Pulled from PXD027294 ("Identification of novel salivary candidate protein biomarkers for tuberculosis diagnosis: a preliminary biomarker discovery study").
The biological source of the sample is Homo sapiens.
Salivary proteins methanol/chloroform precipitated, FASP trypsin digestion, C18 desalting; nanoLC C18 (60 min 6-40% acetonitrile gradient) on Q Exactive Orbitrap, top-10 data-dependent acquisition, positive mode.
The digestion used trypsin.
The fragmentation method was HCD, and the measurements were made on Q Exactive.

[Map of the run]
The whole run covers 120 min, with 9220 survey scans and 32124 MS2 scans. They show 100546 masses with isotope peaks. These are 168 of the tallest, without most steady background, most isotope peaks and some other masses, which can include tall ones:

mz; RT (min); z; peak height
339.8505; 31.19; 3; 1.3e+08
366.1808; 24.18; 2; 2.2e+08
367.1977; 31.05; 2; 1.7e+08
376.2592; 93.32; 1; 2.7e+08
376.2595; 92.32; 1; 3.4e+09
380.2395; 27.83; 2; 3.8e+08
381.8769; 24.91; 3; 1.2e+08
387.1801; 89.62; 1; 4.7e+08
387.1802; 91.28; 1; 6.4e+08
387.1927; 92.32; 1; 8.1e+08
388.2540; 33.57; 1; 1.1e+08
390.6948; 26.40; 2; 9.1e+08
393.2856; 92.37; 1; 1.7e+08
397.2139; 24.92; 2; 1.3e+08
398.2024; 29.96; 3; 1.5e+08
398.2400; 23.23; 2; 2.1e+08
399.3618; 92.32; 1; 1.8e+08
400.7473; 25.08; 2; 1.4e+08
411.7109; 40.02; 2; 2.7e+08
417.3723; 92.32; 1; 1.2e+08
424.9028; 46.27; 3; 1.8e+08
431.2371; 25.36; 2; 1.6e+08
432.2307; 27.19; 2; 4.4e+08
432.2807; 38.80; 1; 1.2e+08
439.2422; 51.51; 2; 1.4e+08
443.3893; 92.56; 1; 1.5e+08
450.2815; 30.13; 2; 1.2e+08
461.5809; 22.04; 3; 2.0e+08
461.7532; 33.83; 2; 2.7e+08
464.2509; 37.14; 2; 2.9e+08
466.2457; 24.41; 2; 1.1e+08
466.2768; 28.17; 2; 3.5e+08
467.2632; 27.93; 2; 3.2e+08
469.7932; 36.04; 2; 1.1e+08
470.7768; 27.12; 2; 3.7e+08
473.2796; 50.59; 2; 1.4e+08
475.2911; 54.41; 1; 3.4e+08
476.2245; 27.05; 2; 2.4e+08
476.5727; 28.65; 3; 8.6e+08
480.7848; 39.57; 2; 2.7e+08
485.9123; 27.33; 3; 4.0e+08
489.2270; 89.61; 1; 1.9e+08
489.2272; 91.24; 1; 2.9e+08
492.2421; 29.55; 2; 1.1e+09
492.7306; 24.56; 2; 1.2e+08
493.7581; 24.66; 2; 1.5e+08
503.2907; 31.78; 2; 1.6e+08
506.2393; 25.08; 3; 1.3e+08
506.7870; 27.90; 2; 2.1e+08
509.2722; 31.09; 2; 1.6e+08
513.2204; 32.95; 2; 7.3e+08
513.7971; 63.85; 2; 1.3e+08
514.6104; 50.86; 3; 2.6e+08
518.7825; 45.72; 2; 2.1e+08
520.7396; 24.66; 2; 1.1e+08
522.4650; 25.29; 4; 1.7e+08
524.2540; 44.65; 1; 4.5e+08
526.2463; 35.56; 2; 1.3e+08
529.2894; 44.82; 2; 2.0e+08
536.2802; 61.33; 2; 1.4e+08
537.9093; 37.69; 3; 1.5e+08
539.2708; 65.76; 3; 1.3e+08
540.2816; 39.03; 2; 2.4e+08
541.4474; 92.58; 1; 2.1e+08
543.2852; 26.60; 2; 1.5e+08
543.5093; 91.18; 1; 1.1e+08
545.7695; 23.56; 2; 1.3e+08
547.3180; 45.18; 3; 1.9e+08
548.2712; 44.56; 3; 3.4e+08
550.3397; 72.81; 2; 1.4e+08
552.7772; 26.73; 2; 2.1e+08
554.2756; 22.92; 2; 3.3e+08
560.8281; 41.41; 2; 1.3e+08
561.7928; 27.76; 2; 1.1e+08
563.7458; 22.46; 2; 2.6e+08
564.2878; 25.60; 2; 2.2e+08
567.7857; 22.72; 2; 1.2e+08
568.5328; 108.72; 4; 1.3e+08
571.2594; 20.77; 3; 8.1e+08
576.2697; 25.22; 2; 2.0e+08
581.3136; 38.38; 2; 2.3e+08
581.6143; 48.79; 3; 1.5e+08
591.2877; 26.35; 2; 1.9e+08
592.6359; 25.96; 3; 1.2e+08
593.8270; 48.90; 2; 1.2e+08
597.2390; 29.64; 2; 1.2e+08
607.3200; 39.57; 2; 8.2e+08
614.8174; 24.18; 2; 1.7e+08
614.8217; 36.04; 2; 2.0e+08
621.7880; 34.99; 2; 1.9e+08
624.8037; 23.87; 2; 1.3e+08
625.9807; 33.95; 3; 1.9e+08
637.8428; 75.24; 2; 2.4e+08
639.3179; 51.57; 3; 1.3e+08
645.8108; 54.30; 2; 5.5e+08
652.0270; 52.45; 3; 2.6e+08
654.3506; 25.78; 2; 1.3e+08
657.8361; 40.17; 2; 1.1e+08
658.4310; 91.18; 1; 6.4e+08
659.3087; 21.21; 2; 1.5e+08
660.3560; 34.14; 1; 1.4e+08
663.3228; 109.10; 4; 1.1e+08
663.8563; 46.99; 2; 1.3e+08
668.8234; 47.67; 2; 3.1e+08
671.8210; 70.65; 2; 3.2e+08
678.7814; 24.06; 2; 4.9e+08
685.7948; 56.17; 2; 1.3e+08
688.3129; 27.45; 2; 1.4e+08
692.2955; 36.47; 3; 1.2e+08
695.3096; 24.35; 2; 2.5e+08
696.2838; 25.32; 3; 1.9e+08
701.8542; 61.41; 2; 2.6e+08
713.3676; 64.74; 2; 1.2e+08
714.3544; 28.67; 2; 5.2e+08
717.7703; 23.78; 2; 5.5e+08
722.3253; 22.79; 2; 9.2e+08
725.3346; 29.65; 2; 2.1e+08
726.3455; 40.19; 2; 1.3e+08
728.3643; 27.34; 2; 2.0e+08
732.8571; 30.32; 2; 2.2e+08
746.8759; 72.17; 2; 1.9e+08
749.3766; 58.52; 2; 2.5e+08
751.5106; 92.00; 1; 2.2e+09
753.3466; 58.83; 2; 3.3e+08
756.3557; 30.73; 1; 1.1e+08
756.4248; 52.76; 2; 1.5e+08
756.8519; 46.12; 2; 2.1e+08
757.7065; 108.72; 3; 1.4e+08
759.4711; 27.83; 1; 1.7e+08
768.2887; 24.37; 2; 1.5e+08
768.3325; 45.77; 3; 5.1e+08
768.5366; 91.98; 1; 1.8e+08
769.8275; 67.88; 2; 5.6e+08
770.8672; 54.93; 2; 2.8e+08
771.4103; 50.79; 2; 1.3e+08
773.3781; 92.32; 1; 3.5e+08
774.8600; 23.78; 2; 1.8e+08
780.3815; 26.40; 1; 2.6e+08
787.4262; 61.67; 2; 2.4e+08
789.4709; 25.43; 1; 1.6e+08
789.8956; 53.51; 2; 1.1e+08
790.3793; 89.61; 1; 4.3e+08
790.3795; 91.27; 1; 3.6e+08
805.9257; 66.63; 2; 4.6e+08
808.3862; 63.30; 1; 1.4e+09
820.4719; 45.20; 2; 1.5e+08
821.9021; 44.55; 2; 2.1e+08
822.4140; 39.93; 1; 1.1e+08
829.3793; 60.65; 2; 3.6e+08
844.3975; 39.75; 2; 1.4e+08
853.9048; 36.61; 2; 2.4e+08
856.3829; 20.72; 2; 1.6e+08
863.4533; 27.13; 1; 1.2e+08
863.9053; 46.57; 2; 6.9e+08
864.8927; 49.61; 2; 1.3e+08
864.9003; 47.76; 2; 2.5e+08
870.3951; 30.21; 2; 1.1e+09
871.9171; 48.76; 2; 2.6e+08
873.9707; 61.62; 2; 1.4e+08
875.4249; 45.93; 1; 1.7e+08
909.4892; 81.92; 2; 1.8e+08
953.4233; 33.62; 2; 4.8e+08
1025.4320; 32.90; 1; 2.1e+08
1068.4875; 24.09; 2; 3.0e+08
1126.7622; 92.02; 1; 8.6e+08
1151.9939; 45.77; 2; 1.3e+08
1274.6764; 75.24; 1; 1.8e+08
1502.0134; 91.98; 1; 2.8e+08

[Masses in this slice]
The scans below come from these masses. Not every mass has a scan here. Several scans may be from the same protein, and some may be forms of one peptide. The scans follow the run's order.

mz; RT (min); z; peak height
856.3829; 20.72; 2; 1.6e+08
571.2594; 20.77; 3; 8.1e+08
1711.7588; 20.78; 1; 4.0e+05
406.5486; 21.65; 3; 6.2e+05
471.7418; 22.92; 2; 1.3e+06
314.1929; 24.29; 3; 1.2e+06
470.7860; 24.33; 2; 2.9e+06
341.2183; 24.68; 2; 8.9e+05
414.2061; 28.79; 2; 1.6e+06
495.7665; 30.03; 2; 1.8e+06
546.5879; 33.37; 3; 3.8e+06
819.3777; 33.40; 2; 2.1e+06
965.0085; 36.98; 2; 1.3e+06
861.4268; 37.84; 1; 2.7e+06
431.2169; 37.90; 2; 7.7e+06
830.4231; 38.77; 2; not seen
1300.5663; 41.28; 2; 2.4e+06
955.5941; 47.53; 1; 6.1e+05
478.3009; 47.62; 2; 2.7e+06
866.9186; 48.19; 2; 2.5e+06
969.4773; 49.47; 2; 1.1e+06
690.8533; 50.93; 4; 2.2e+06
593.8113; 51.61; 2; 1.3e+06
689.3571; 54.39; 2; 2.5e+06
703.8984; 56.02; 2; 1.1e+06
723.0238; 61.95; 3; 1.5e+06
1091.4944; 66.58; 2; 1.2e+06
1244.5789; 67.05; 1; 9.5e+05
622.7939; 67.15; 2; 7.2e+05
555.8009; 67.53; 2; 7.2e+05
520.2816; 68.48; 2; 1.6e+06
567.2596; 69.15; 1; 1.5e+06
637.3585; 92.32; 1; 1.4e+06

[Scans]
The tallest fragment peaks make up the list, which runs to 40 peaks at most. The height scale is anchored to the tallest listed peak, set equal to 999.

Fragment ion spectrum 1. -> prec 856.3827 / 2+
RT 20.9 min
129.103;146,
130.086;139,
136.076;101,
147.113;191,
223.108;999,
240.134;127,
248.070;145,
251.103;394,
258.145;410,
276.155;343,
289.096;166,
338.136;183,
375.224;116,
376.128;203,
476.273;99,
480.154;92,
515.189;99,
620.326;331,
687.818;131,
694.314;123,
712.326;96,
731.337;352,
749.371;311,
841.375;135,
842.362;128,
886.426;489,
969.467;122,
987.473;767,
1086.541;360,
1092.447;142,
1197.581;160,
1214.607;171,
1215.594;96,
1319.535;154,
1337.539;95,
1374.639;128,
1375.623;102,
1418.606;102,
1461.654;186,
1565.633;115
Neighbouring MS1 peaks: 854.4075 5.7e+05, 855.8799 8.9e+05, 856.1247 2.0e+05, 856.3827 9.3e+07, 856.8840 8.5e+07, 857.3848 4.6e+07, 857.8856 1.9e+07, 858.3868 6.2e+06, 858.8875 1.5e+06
Marked peaks: 147.113 is y1 +K, 276.155 is y2 +E, 375.224 is y3 +V, 476.273 is y4 +T, 620.326 is y6 +GS, 749.371 is y7 +E, 886.426 is y8 +H, 987.473 is y9 +T, 1086.541 is y10 +V, 1214.607 is y11 +Q, 1374.639 is y12 +C[+57.0215], 687.818 is y12^2, 1461.654 is y13 +S, 731.337 is y13^2, 251.103 is b2 +SY, 338.136 is b3 +S, 1092.447 is b9, 1337.539 is b12 +GST, 1565.633 is b14 +VE, 129.103 is y1-18, 130.086 is y1-17, 258.145 is y2-18, 969.467 is y9-18, 1197.581 is y11-17, 480.154 is b4-18, 1319.535 is b12-18, 1418.606 is b13-18, 223.108 is a2, 248.070 is SC[+57.0215] internal, 289.096 is C[+57.0215]Q internal, 376.128 is SC[+57.0215]Q internal, 136.076 is imm. Y
Peptide candidates:
1. SYSC[+57.0215]QVTHEGSTVEK (almost certain)
Source protein: Immunoglobulin lambda constant 2 (IGLC2, P0DOY2) (or a close relative)

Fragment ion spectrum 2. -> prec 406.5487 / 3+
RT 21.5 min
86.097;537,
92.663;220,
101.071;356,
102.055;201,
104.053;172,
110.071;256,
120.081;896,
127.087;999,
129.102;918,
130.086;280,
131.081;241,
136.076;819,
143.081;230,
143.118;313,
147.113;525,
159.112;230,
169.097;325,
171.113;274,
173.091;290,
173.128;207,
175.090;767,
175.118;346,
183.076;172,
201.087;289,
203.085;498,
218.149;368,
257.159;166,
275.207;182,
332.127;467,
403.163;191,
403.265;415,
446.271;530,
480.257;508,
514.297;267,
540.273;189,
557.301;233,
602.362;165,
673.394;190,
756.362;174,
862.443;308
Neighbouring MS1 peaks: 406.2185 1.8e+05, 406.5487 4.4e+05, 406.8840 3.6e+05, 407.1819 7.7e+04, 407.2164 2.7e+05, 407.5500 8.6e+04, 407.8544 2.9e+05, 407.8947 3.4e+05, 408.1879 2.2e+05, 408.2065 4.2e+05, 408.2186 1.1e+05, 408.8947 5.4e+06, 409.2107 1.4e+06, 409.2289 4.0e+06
Marked peaks: none made
Peptide candidates: no peptide assigned

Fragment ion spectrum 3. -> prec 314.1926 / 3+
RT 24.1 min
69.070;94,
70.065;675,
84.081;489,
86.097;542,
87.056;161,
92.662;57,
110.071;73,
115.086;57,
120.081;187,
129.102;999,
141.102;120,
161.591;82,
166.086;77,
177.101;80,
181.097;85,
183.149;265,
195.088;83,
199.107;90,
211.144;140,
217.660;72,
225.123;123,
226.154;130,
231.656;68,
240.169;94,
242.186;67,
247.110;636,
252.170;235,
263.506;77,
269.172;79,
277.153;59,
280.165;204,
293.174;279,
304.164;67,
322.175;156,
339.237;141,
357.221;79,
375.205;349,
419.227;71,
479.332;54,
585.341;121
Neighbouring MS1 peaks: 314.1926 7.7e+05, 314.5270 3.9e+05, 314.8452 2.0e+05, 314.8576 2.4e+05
Marked peaks: 247.110 is y2 +PM, 375.205 is y3 +K, 585.341 is y5 +PI, 293.174 is y5^2, 357.221 is y6^2 +K, 87.056 is a1, 339.237 is LKP internal, 70.065 is imm. P, 84.081 is imm. K-17, 86.097 is imm. L/I
Peptide candidates:
1. NLKPIKPM (highly likely)
Source protein: Phosphoglycerate mutase 1 (PGAM1, P18669) (or a close relative)

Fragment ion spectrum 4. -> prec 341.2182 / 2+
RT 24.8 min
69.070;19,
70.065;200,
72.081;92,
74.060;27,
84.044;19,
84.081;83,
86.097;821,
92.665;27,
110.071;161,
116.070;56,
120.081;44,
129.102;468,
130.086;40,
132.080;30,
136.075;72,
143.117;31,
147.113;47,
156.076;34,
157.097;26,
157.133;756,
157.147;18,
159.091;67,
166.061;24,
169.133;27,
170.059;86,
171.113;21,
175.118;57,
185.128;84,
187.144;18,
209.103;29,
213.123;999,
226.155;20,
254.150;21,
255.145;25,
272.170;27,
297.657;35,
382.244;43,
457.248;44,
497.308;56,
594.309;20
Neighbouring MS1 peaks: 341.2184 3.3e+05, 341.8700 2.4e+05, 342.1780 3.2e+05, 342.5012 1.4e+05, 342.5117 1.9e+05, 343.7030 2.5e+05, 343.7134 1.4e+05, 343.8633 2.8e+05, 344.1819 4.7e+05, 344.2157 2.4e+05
Marked peaks: 116.070 is y1 +P, 213.123 is y2 +P, 497.308 is y5 +GVK, 185.128 is b2 +AI, 226.155 is b5-18^2, 157.133 is a2, 129.102 is GV-28 internal, 143.117 is IG-28 internal, 157.097 is GV internal, 171.113 is IG internal, 382.244 is GVKP internal, 70.065 is imm. P, 72.081 is imm. V, 84.081 is imm. K-17, 86.097 is imm. L/I
Peptide candidates:
1. AIGVKPP (more likely than not)
Source protein: Transitional endoplasmic reticulum ATPase (VCP, P55072) (or a close relative), if the peptide is right

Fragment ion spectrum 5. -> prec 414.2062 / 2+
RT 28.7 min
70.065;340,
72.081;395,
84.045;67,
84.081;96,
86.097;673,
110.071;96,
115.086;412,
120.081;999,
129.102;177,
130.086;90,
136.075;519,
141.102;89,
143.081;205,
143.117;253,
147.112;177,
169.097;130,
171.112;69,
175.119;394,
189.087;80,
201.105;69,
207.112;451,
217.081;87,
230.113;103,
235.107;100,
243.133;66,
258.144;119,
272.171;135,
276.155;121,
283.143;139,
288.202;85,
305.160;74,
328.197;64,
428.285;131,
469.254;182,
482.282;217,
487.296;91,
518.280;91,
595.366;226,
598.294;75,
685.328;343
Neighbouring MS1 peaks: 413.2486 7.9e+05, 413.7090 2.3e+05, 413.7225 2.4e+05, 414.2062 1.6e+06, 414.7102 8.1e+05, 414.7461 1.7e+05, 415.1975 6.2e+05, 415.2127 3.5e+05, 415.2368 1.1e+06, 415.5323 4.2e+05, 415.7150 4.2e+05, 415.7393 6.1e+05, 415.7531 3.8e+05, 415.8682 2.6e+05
Marked peaks: 175.119 is y1 +R, 469.254 is y3 +FF, 598.294 is y4 +E, 685.328 is y5 +S, 143.081 is b2 +AA, 230.113 is b3 +S, 305.160 is y2-17, 115.086 is a2, 84.045 is imm. E-18, 120.081 is imm. F
Peptide candidates:
1. AASEFFR (highly likely)
Source protein: Alpha-enolase (ENO1, P06733)

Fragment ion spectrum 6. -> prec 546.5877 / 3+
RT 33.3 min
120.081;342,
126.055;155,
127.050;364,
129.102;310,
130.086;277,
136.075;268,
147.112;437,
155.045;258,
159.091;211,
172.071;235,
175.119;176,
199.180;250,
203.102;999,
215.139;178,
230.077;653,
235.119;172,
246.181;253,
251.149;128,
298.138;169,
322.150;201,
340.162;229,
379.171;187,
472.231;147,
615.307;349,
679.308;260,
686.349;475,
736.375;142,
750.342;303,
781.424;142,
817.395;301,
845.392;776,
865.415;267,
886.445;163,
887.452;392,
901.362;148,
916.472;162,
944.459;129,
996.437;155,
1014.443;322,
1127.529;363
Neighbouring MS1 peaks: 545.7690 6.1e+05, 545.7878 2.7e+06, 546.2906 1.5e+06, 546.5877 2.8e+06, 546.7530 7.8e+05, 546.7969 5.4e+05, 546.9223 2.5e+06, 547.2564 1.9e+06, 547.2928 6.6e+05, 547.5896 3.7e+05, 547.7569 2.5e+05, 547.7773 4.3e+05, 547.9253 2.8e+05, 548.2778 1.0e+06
Marked peaks: 203.102 is y2 +PS, 340.162 is y3 +H, 781.424 is y8, 172.071 is b2 +GN, 322.150 is y3-18, 155.045 is b2-17, 379.171 is PGSH internal, 120.081 is imm. F
Peptide candidates:
1. GNPGSHFC[+57.0215]GGTLIHPS (highly likely)
Source protein: Myeloblastin (PRTN3, P24158)

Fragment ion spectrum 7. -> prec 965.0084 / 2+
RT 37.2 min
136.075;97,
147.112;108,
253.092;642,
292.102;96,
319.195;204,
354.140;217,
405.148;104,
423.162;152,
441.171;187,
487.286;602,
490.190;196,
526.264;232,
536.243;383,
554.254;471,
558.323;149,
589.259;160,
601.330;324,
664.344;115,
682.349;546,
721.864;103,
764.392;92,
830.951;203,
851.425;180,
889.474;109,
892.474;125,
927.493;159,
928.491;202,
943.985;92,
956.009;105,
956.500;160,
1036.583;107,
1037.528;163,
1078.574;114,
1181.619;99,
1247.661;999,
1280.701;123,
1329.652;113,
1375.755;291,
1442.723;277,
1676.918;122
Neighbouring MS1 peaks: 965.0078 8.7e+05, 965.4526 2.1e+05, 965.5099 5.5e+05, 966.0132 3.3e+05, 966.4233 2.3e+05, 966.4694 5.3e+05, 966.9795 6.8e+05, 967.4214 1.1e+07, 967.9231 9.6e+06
Marked peaks: 147.112 is y1 +K, 319.195 is y3 +TA, 487.286 is y5 +PA, 601.330 is y6 +N, 764.392 is y7 +Y, 851.425 is y8 +S, 1037.528 is y10 +SV, 1247.661 is y12 +PI, 1375.755 is y13 +K, 1676.918 is y16 +TSL, 253.092 is b2 +HD, 354.140 is b3 +T, 441.171 is b4 +S, 554.254 is b5 +L, 682.349 is b6 +K, 1442.723 is b13, 721.864 is b13^2, 423.162 is b4-18, 536.243 is b5-18, 664.344 is b6-18, 526.264 is a5, 956.500 is parent-17^2, 136.075 is imm. Y
Peptide candidates:
1. HDTSLKPISVSYNPATAK (almost certain)
Source protein: Carbonic anhydrase 1 (CA1, P00915)

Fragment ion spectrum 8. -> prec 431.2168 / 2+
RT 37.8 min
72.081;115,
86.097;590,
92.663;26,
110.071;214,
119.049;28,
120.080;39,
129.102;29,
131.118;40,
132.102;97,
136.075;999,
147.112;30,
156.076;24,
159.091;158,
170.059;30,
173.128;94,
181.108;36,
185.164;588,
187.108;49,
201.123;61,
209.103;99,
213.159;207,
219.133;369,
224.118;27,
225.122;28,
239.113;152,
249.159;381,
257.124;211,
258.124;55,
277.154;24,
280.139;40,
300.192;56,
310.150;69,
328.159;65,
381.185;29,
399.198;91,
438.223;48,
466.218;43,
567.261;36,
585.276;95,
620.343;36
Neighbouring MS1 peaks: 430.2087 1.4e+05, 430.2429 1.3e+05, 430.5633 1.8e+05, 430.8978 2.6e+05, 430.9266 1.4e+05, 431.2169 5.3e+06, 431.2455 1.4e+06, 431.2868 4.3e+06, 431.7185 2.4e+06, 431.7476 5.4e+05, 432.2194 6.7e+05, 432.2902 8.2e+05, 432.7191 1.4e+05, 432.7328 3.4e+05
Marked peaks: 257.124 is y2 +HT, 328.159 is y3 +A, 399.198 is y4 +A, 585.276 is y5 +W, 277.154 is b2 +YL, 239.113 is y2-18, 310.150 is y3-18, 381.185 is y4-18, 567.261 is y5-18, 249.159 is a2, 181.108 is AH-28 internal, 209.103 is AH internal, 258.124 is WA internal, 280.139 is AAH internal, 466.218 is WAAH internal, 86.097 is imm. L/I, 110.071 is imm. H, 136.075 is imm. Y, 159.091 is imm. W
Peptide candidates:
1. YLWAAHT (highly likely)
Source protein: Protein LEG1 homolog (LEG1, Q6P5S2)

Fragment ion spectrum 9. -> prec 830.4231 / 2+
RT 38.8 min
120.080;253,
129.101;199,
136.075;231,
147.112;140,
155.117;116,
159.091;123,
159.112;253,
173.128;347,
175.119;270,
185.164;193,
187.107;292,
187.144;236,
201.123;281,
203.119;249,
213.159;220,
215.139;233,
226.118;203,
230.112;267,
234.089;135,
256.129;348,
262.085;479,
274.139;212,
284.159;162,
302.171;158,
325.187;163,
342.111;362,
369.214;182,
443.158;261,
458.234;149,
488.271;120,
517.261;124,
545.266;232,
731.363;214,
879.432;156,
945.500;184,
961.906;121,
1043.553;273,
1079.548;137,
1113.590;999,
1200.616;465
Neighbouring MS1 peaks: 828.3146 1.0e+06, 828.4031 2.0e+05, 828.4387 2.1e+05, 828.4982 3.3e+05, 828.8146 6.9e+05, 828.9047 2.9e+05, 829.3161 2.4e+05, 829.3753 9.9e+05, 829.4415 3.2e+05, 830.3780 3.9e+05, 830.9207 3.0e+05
Marked peaks: 175.119 is y1 +R, 458.234 is y4 +PGE, 545.266 is y5 +S, 731.363 is y7 +SV, 945.500 is y9 +TL, 1113.590 is y11 +PA, 1200.616 is y12 +S, 203.119 is a2, 256.129 is SPA internal, 274.139 is SVS internal, 284.159 is VSP internal, 302.171 is TLS internal
Peptide candidates:
1. VMTQSPATLSVSPGER (highly likely)
Source protein: Immunoglobulin kappa variable 3D-15 (IGKV3D-15, A0A087WSY6) (or a close relative)

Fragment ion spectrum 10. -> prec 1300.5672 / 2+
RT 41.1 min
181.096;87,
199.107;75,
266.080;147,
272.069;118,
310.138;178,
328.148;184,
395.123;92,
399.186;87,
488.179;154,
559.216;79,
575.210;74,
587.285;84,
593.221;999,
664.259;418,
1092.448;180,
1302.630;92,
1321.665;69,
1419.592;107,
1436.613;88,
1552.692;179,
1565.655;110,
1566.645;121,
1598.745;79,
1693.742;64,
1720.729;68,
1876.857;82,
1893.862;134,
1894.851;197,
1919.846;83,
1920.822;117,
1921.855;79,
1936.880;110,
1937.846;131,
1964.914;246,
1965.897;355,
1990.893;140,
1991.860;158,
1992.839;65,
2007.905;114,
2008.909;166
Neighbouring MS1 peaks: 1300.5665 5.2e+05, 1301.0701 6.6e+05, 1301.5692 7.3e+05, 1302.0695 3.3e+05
Marked peaks: 266.080 is y2 +C[+57.0215]S, 395.123 is y3 +E, 593.221 is y5 +PT, 664.259 is y6 +A, 1092.448 is b9, 1436.613 is b13, 1565.655 is b14 +E, 1936.880 is b17 +K[+43.0058]TV, 2007.905 is b18 +A, 575.210 is y5-18, 1419.592 is b13-17, 1919.846 is b17-17, 1990.893 is b18-17, 310.138 is a3, 181.096 is PT-18 internal, 199.107 is PT internal, 328.148 is PTE internal, 399.186 is APTE internal, 488.179 is PTEC[+57.0215] internal, 2008.909 is b18 iso1
Peptide candidates:
1. SYSC[+57.0215]QVTHEGSTVEK[+43.0058]TVAPTEC[+57.0215]S (about even)
Source protein: Immunoglobulin lambda constant 2 (IGLC2, P0DOY2) (or a close relative), if the peptide is right

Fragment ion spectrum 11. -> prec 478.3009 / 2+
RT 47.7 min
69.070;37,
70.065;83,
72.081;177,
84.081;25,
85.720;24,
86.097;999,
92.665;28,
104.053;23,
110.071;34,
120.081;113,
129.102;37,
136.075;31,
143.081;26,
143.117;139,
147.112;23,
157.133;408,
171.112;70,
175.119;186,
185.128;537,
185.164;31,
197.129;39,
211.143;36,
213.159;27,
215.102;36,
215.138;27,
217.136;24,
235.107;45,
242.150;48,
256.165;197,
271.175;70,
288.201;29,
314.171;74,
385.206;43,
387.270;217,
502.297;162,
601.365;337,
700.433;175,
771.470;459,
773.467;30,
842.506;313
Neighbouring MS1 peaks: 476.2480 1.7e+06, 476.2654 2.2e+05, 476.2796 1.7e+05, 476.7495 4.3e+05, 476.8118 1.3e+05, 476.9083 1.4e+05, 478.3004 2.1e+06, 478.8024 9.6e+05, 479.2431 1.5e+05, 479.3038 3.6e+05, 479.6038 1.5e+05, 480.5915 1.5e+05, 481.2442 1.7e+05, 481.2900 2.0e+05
Marked peaks: 175.119 is y1 +R, 288.201 is y2 +I, 387.270 is y3 +V, 502.297 is y4 +D, 601.365 is y5 +V, 700.433 is y6 +V, 771.470 is y7 +A, 842.506 is y8 +A, 185.128 is b2 +IA, 256.165 is b3 +A, 271.175 is y2-17, 157.133 is a2, 143.081 is AA internal, 143.117 is AV-28 internal, 171.112 is AV internal, 185.164 is VI-28 internal, 213.159 is VI internal, 215.102 is VD internal, 242.150 is AAV internal, 314.171 is VVD internal, 385.206 is AVVD internal, 72.081 is imm. V, 86.097 is imm. L/I
Peptide candidates:
1. IAAVVDVIR (almost certain)
Source protein: Prolactin-inducible protein (PIP, P12273)

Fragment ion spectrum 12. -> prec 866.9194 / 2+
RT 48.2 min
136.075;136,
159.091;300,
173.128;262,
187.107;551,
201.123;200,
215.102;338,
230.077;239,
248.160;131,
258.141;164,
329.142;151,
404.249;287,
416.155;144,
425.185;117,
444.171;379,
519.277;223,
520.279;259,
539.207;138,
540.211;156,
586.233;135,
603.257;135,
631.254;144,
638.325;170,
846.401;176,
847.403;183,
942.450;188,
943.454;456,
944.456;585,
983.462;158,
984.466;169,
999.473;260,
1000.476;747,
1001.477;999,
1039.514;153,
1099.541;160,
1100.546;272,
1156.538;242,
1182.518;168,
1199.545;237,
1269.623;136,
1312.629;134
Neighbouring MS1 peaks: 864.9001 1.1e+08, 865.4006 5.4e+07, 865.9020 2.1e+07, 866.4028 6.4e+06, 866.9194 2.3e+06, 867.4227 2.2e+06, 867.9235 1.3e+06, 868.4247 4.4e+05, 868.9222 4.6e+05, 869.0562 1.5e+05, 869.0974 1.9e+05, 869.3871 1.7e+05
Marked peaks: 638.325 is y5, 1039.514 is y8 +TEK[+43.0058], 1199.545 is y9 +C[+57.0215], 1312.629 is y10 +L, 201.123 is b2 +SI, 258.141 is b3 +G, 1182.518 is y9-17, 173.128 is a2, 136.075 is imm. Y
Peptide candidates:
1. SIGYLC[+57.0215]TEK[+43.0058]SNVYR (about even)
Source protein: Protein LEG1 homolog (LEG1, Q6P5S2), if the peptide is right

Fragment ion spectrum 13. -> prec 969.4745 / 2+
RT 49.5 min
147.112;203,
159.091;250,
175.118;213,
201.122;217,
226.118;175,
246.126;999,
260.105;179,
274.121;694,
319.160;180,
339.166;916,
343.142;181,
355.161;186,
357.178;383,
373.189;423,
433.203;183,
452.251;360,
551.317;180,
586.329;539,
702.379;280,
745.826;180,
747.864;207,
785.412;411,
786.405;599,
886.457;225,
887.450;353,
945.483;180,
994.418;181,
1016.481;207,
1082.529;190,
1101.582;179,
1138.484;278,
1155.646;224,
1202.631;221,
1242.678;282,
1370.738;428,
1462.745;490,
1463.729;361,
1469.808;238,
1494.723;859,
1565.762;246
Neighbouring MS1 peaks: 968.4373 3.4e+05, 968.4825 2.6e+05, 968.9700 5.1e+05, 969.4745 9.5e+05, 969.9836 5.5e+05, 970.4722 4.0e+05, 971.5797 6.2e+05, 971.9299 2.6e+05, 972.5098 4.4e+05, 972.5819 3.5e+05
Marked peaks: 147.112 is y1 +K, 1082.529 is y9, 1494.723 is y13, 747.864 is y13^2, 1565.762 is y14 +A, 274.121 is b2 +C[+57.0215]I, 373.189 is b3 +V, 246.126 is a2
Peptide candidates:
1. C[+57.0215]IVAPDTVIHC[+57.0215]EGEPIK (more likely than not)
Source protein: Transitional endoplasmic reticulum ATPase (VCP, P55072), if the peptide is right

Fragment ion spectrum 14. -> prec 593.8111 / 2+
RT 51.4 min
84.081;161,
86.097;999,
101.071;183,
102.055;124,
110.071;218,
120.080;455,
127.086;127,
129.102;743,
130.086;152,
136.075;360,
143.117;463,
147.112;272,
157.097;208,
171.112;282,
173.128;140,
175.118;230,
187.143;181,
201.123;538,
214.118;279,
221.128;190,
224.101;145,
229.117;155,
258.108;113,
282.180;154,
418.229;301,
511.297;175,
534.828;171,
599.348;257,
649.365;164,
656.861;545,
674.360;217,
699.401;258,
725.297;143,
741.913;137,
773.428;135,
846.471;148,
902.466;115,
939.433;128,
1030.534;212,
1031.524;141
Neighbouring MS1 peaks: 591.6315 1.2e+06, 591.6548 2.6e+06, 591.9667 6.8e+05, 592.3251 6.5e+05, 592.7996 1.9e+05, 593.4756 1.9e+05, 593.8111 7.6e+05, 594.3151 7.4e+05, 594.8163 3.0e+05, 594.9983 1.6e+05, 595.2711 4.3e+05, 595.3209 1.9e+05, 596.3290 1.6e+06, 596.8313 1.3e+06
Marked peaks: 147.112 is y1 +K, 511.297 is y4 +HNL, 674.360 is y5 +Y, 773.428 is y6 +V, 902.466 is y7 +E, 1030.534 is y9 +GA, 157.097 is b1 +[+43.0058]-I, 214.118 is b2 +G, 130.086 is y1-17, 129.102 is a1, 201.123 is EV-28 internal, 229.117 is EV internal, 258.108 is GAE internal, 84.081 is imm. K-17, 86.097 is imm. L/I, 102.055 is imm. E, 110.071 is imm. H, 136.075 is imm. Y
Peptide candidates:
1. [+43.0058]-IGAEVYHNLK (more likely than not)
Source protein: Alpha-enolase (ENO1, P06733), if the peptide is right

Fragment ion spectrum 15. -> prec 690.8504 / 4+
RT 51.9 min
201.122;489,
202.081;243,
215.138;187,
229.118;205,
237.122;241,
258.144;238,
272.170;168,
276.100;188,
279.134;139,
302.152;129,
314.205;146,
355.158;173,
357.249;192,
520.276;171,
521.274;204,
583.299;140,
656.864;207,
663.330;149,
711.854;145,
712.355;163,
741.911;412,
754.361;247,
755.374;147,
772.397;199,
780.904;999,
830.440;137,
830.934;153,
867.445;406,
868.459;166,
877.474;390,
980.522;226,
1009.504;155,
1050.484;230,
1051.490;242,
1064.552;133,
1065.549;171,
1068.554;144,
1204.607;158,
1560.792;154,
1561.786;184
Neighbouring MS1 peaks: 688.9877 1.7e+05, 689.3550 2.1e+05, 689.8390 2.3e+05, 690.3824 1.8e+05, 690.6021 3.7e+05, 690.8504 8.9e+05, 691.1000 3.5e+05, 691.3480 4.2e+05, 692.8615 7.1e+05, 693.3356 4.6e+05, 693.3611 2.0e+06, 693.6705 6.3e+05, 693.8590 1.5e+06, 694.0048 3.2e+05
Marked peaks: 357.249 is y3 +PLK, 1560.792 is y13, 780.904 is y13^2, 830.440 is y14^2 +V, 1009.504 is y18^2, 201.122 is b2 +SL, 314.205 is b3 +L, 772.397 is y13-17^2, 830.934 is y14^2 iso1, 1561.786 is y13 iso1
Peptide candidates:
1. SLLSNVEGDN[+0.9840]AVPMQHNNRPTQPLK (less likely)
2. SLLSN[+0.9840]VEGDNAVPMQHNNRPTQPLK (less likely)
3. SLLSNVEGDNAVPMQHNNRPTQPLK via the M+1 peak (less likely)
Source protein: Carbonic anhydrase 1 (CA1, P00915), if the peptide is right

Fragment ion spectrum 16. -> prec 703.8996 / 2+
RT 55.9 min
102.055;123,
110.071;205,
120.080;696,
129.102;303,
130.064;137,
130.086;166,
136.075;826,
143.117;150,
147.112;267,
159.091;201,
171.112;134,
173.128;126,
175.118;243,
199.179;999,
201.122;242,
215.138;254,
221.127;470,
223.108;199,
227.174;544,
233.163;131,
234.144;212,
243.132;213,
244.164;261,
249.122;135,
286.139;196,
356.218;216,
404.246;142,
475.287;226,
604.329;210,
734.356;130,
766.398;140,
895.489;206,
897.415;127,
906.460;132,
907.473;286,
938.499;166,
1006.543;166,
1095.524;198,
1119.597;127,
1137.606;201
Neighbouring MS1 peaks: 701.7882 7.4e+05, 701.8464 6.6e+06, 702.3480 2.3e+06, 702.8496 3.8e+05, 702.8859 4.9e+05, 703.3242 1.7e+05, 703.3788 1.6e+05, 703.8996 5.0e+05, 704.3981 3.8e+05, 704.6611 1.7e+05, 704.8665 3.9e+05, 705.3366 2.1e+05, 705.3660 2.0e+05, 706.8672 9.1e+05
Marked peaks: 147.112 is y1 +K, 234.144 is y2 +S, 404.246 is y4 +GI, 475.287 is y5 +A, 604.329 is y6 +E, 938.499 is y8 +YK[+43.0058], 227.174 is b2 +LI, 356.218 is b3 +E, 129.102 is y1-18, 130.086 is y1-17, 199.179 is a2, 102.055 is imm. E, 136.075 is imm. Y
Peptide candidates:
1. LIELYK[+43.0058]EAGISK (highly likely)
Source protein: Transaldolase (TALDO1, P37837)

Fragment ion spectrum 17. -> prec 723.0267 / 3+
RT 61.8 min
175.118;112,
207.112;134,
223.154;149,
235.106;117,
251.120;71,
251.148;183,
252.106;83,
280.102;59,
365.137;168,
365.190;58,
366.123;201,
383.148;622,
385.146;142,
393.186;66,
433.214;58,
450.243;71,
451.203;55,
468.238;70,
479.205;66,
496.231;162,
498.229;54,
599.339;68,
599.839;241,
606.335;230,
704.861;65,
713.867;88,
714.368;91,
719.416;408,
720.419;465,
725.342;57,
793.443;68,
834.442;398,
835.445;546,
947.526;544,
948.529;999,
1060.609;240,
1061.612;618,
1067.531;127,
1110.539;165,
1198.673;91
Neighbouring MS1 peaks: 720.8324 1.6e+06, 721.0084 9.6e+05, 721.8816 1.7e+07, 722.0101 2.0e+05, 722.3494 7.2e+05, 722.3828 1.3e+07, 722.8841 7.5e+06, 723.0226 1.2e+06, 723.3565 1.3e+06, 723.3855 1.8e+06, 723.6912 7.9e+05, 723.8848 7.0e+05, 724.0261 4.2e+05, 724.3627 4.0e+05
Marked peaks: none made
Peptide candidates: no reliable match

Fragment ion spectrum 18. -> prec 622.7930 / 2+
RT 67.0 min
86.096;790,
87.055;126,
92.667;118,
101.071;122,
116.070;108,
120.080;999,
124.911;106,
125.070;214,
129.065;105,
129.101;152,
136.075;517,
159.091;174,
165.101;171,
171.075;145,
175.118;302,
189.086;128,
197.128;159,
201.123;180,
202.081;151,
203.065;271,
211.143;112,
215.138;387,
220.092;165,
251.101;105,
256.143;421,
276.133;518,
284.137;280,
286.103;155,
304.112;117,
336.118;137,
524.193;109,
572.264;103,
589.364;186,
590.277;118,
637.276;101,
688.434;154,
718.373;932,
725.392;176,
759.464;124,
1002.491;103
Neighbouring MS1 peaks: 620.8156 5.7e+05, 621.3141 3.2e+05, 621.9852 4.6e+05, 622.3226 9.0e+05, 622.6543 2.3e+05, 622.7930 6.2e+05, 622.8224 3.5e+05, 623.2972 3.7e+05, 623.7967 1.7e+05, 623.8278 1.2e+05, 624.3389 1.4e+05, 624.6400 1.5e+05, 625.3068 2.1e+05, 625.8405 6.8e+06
Marked peaks: 220.092 is y2 +NS, 189.086 is b2 +ST, 304.112 is b3 +D, 524.193 is b5 +YG, 637.276 is b6 +I, 202.081 is y2-18, 203.065 is y2-17, 171.075 is b2-18, 286.103 is b3-18, 336.118 is DYG internal, 86.096 is imm. L/I, 87.055 is imm. N, 101.071 is imm. Q, 120.080 is imm. F, 136.075 is imm. Y
Peptide candidates:
1. STDYGIFQINS (almost certain)
Source protein: Lysozyme C (LYZ, P61626)

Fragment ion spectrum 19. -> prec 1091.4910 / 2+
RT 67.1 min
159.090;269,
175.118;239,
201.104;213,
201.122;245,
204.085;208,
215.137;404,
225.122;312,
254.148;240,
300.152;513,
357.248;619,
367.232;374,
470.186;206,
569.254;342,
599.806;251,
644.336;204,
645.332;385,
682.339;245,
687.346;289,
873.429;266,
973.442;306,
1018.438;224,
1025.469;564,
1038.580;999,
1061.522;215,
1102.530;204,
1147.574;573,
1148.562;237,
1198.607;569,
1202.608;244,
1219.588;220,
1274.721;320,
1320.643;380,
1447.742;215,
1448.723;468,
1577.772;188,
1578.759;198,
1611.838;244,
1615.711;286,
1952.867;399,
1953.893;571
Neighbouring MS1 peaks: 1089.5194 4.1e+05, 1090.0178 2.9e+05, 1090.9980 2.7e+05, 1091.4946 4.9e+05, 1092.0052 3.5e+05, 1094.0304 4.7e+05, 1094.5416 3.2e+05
Marked peaks: 175.118 is y1 +R, 645.332 is y6, 873.429 is y8 +ID, 1219.588 is y11 +QAF, 1320.643 is y12 +T, 1448.723 is y13 +Q, 1577.772 is y14 +E, 1952.867 is y17 +PYD, 1025.469 is y18^2 +P, 201.104 is a2, 300.152 is IDA internal
Peptide candidates:
1. MPPYDEQTQAFIDAAQEAR via the M+1 peak (more likely than not)
Source protein: Glucosidase 2 subunit beta (PRKCSH, P14314), if the peptide is right

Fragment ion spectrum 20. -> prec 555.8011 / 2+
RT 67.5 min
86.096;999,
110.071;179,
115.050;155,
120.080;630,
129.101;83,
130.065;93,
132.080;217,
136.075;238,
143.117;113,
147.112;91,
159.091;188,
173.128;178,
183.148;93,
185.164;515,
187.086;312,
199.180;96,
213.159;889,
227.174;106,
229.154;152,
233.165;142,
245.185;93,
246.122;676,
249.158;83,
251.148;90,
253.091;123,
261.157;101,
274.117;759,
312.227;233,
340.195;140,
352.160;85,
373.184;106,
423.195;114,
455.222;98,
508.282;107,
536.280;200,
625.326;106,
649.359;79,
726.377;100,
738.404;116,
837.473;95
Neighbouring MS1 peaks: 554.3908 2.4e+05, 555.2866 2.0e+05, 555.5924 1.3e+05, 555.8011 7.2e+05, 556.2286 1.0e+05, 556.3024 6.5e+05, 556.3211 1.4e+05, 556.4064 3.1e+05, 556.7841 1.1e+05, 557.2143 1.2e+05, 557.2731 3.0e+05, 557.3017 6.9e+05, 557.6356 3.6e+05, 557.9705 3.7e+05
Marked peaks: 340.195 is y3 +HLA, 455.222 is y4 +D, 625.326 is y6 +AV, 738.404 is y7 +L, 837.473 is y8 +V, 274.117 is b2 +SW, 373.184 is b3 +V, 536.280 is y5-18, 246.122 is a2, 185.164 is VL-28 internal, 213.159 is VL internal, 251.148 is HL internal, 253.091 is DH internal, 352.160 is VDH internal, 423.195 is AVDH internal, 86.096 is imm. L/I, 110.071 is imm. H, 159.091 is imm. W
Peptide candidates:
1. SWVLAVDHLA (almost certain)
Source protein: Protein LEG1 homolog (LEG1, Q6P5S2)

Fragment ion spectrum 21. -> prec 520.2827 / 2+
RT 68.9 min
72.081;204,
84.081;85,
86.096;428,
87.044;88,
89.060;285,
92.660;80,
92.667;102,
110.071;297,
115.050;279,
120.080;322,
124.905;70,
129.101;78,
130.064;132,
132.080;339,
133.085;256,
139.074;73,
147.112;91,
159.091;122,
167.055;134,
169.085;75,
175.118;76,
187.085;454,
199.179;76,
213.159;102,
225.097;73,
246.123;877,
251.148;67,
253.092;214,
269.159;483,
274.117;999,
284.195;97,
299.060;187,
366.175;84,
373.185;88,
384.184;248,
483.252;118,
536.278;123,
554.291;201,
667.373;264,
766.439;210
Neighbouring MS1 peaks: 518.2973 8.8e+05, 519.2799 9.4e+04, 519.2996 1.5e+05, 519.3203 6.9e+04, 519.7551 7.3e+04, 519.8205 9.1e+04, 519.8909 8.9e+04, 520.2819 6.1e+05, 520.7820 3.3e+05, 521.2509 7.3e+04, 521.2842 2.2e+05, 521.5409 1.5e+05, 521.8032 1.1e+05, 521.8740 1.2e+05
Against scan 20, the neutral mass is about 71.04 Da lighter. The peaks in common include that scan's b2 and b3. Moved by the same mass: scan 20's y3 to 269.159 (y2 here), y4 to 384.184 (y3 here), y6 to 554.291 (y5 here), y7 to 667.373 (y6 here), y8 to 766.439 (y7 here).
Marked peaks: 269.159 is y2 +HL, 384.184 is y3 +D, 483.252 is y4 +V, 554.291 is y5 +A, 667.373 is y6 +L, 766.439 is y7 +V, 274.117 is b2 +SW, 373.185 is b3 +V, 251.148 is y2-18, 366.175 is y3-18, 536.278 is y5-18, 246.123 is a2, 213.159 is VL internal, 225.097 is DH-28 internal, 253.092 is DH internal, 284.195 is VLA internal, 72.081 is imm. V, 86.096 is imm. L/I, 110.071 is imm. H, 159.091 is imm. W
Peptide candidates:
1. SWVLAVDHL (almost certain)
Source protein: Protein LEG1 homolog (LEG1, Q6P5S2)

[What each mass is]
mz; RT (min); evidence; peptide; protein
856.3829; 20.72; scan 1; SYSC[+57.0215]QVTHEGSTVEK; IGLC2 (or a close relative)
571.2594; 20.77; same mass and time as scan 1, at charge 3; SYSC[+57.0215]QVTHEGSTVEK; IGLC2 (or a close relative)
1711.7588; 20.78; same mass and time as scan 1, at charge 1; SYSC[+57.0215]QVTHEGSTVEK; IGLC2 (or a close relative)
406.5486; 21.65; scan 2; no label; -
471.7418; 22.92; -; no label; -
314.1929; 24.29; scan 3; NLKPIKPM; PGAM1 (or a close relative)
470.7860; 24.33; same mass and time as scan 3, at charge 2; NLKPIKPM; PGAM1 (or a close relative)
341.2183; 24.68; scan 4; AIGVKPP (uncertain); VCP (or a close relative), if the peptide is right
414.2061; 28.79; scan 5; AASEFFR; ENO1
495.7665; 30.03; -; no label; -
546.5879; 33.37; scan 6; GNPGSHFC[+57.0215]GGTLIHPS; PRTN3
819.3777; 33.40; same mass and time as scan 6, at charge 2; GNPGSHFC[+57.0215]GGTLIHPS; PRTN3
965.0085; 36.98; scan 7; HDTSLKPISVSYNPATAK; CA1
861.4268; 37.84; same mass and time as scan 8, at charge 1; YLWAAHT; LEG1
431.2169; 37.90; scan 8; YLWAAHT; LEG1
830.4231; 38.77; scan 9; VMTQSPATLSVSPGER; IGKV3D-15 (or a close relative)
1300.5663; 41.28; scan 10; SYSC[+57.0215]QVTHEGSTVEK[+43.0058]TVAPTEC[+57.0215]S (only a guess); IGLC2 (or a close relative), if the peptide is right
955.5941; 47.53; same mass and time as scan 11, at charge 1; IAAVVDVIR; PIP
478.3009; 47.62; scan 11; IAAVVDVIR; PIP
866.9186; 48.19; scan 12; SIGYLC[+57.0215]TEK[+43.0058]SNVYR (only a guess); LEG1, if the peptide is right
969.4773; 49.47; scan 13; C[+57.0215]IVAPDTVIHC[+57.0215]EGEPIK (uncertain); VCP, if the peptide is right
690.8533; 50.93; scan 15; SLLSNVEGDN[+0.9840]AVPMQHNNRPTQPLK (only a guess); CA1, if the peptide is right
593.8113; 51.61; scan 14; [+43.0058]-IGAEVYHNLK (uncertain); ENO1, if the peptide is right
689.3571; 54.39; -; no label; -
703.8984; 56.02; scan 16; LIELYK[+43.0058]EAGISK; TALDO1
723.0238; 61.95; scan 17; no label; -
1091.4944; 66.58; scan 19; MPPYDEQTQAFIDAAQEAR via the M+1 peak (uncertain); PRKCSH, if the peptide is right
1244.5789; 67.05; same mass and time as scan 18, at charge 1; STDYGIFQINS; LYZ
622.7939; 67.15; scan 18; STDYGIFQINS; LYZ
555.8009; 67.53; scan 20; SWVLAVDHLA; LEG1
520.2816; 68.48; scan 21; SWVLAVDHL; LEG1
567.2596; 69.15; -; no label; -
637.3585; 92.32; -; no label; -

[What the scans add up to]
- Scans 8, 20 and 21: 3 peptides of Protein LEG1 homolog (LEG1, Q6P5S2). These scans cover residues 206-212 and 239-248 of its 330 residues. Scan 12 may belong here too.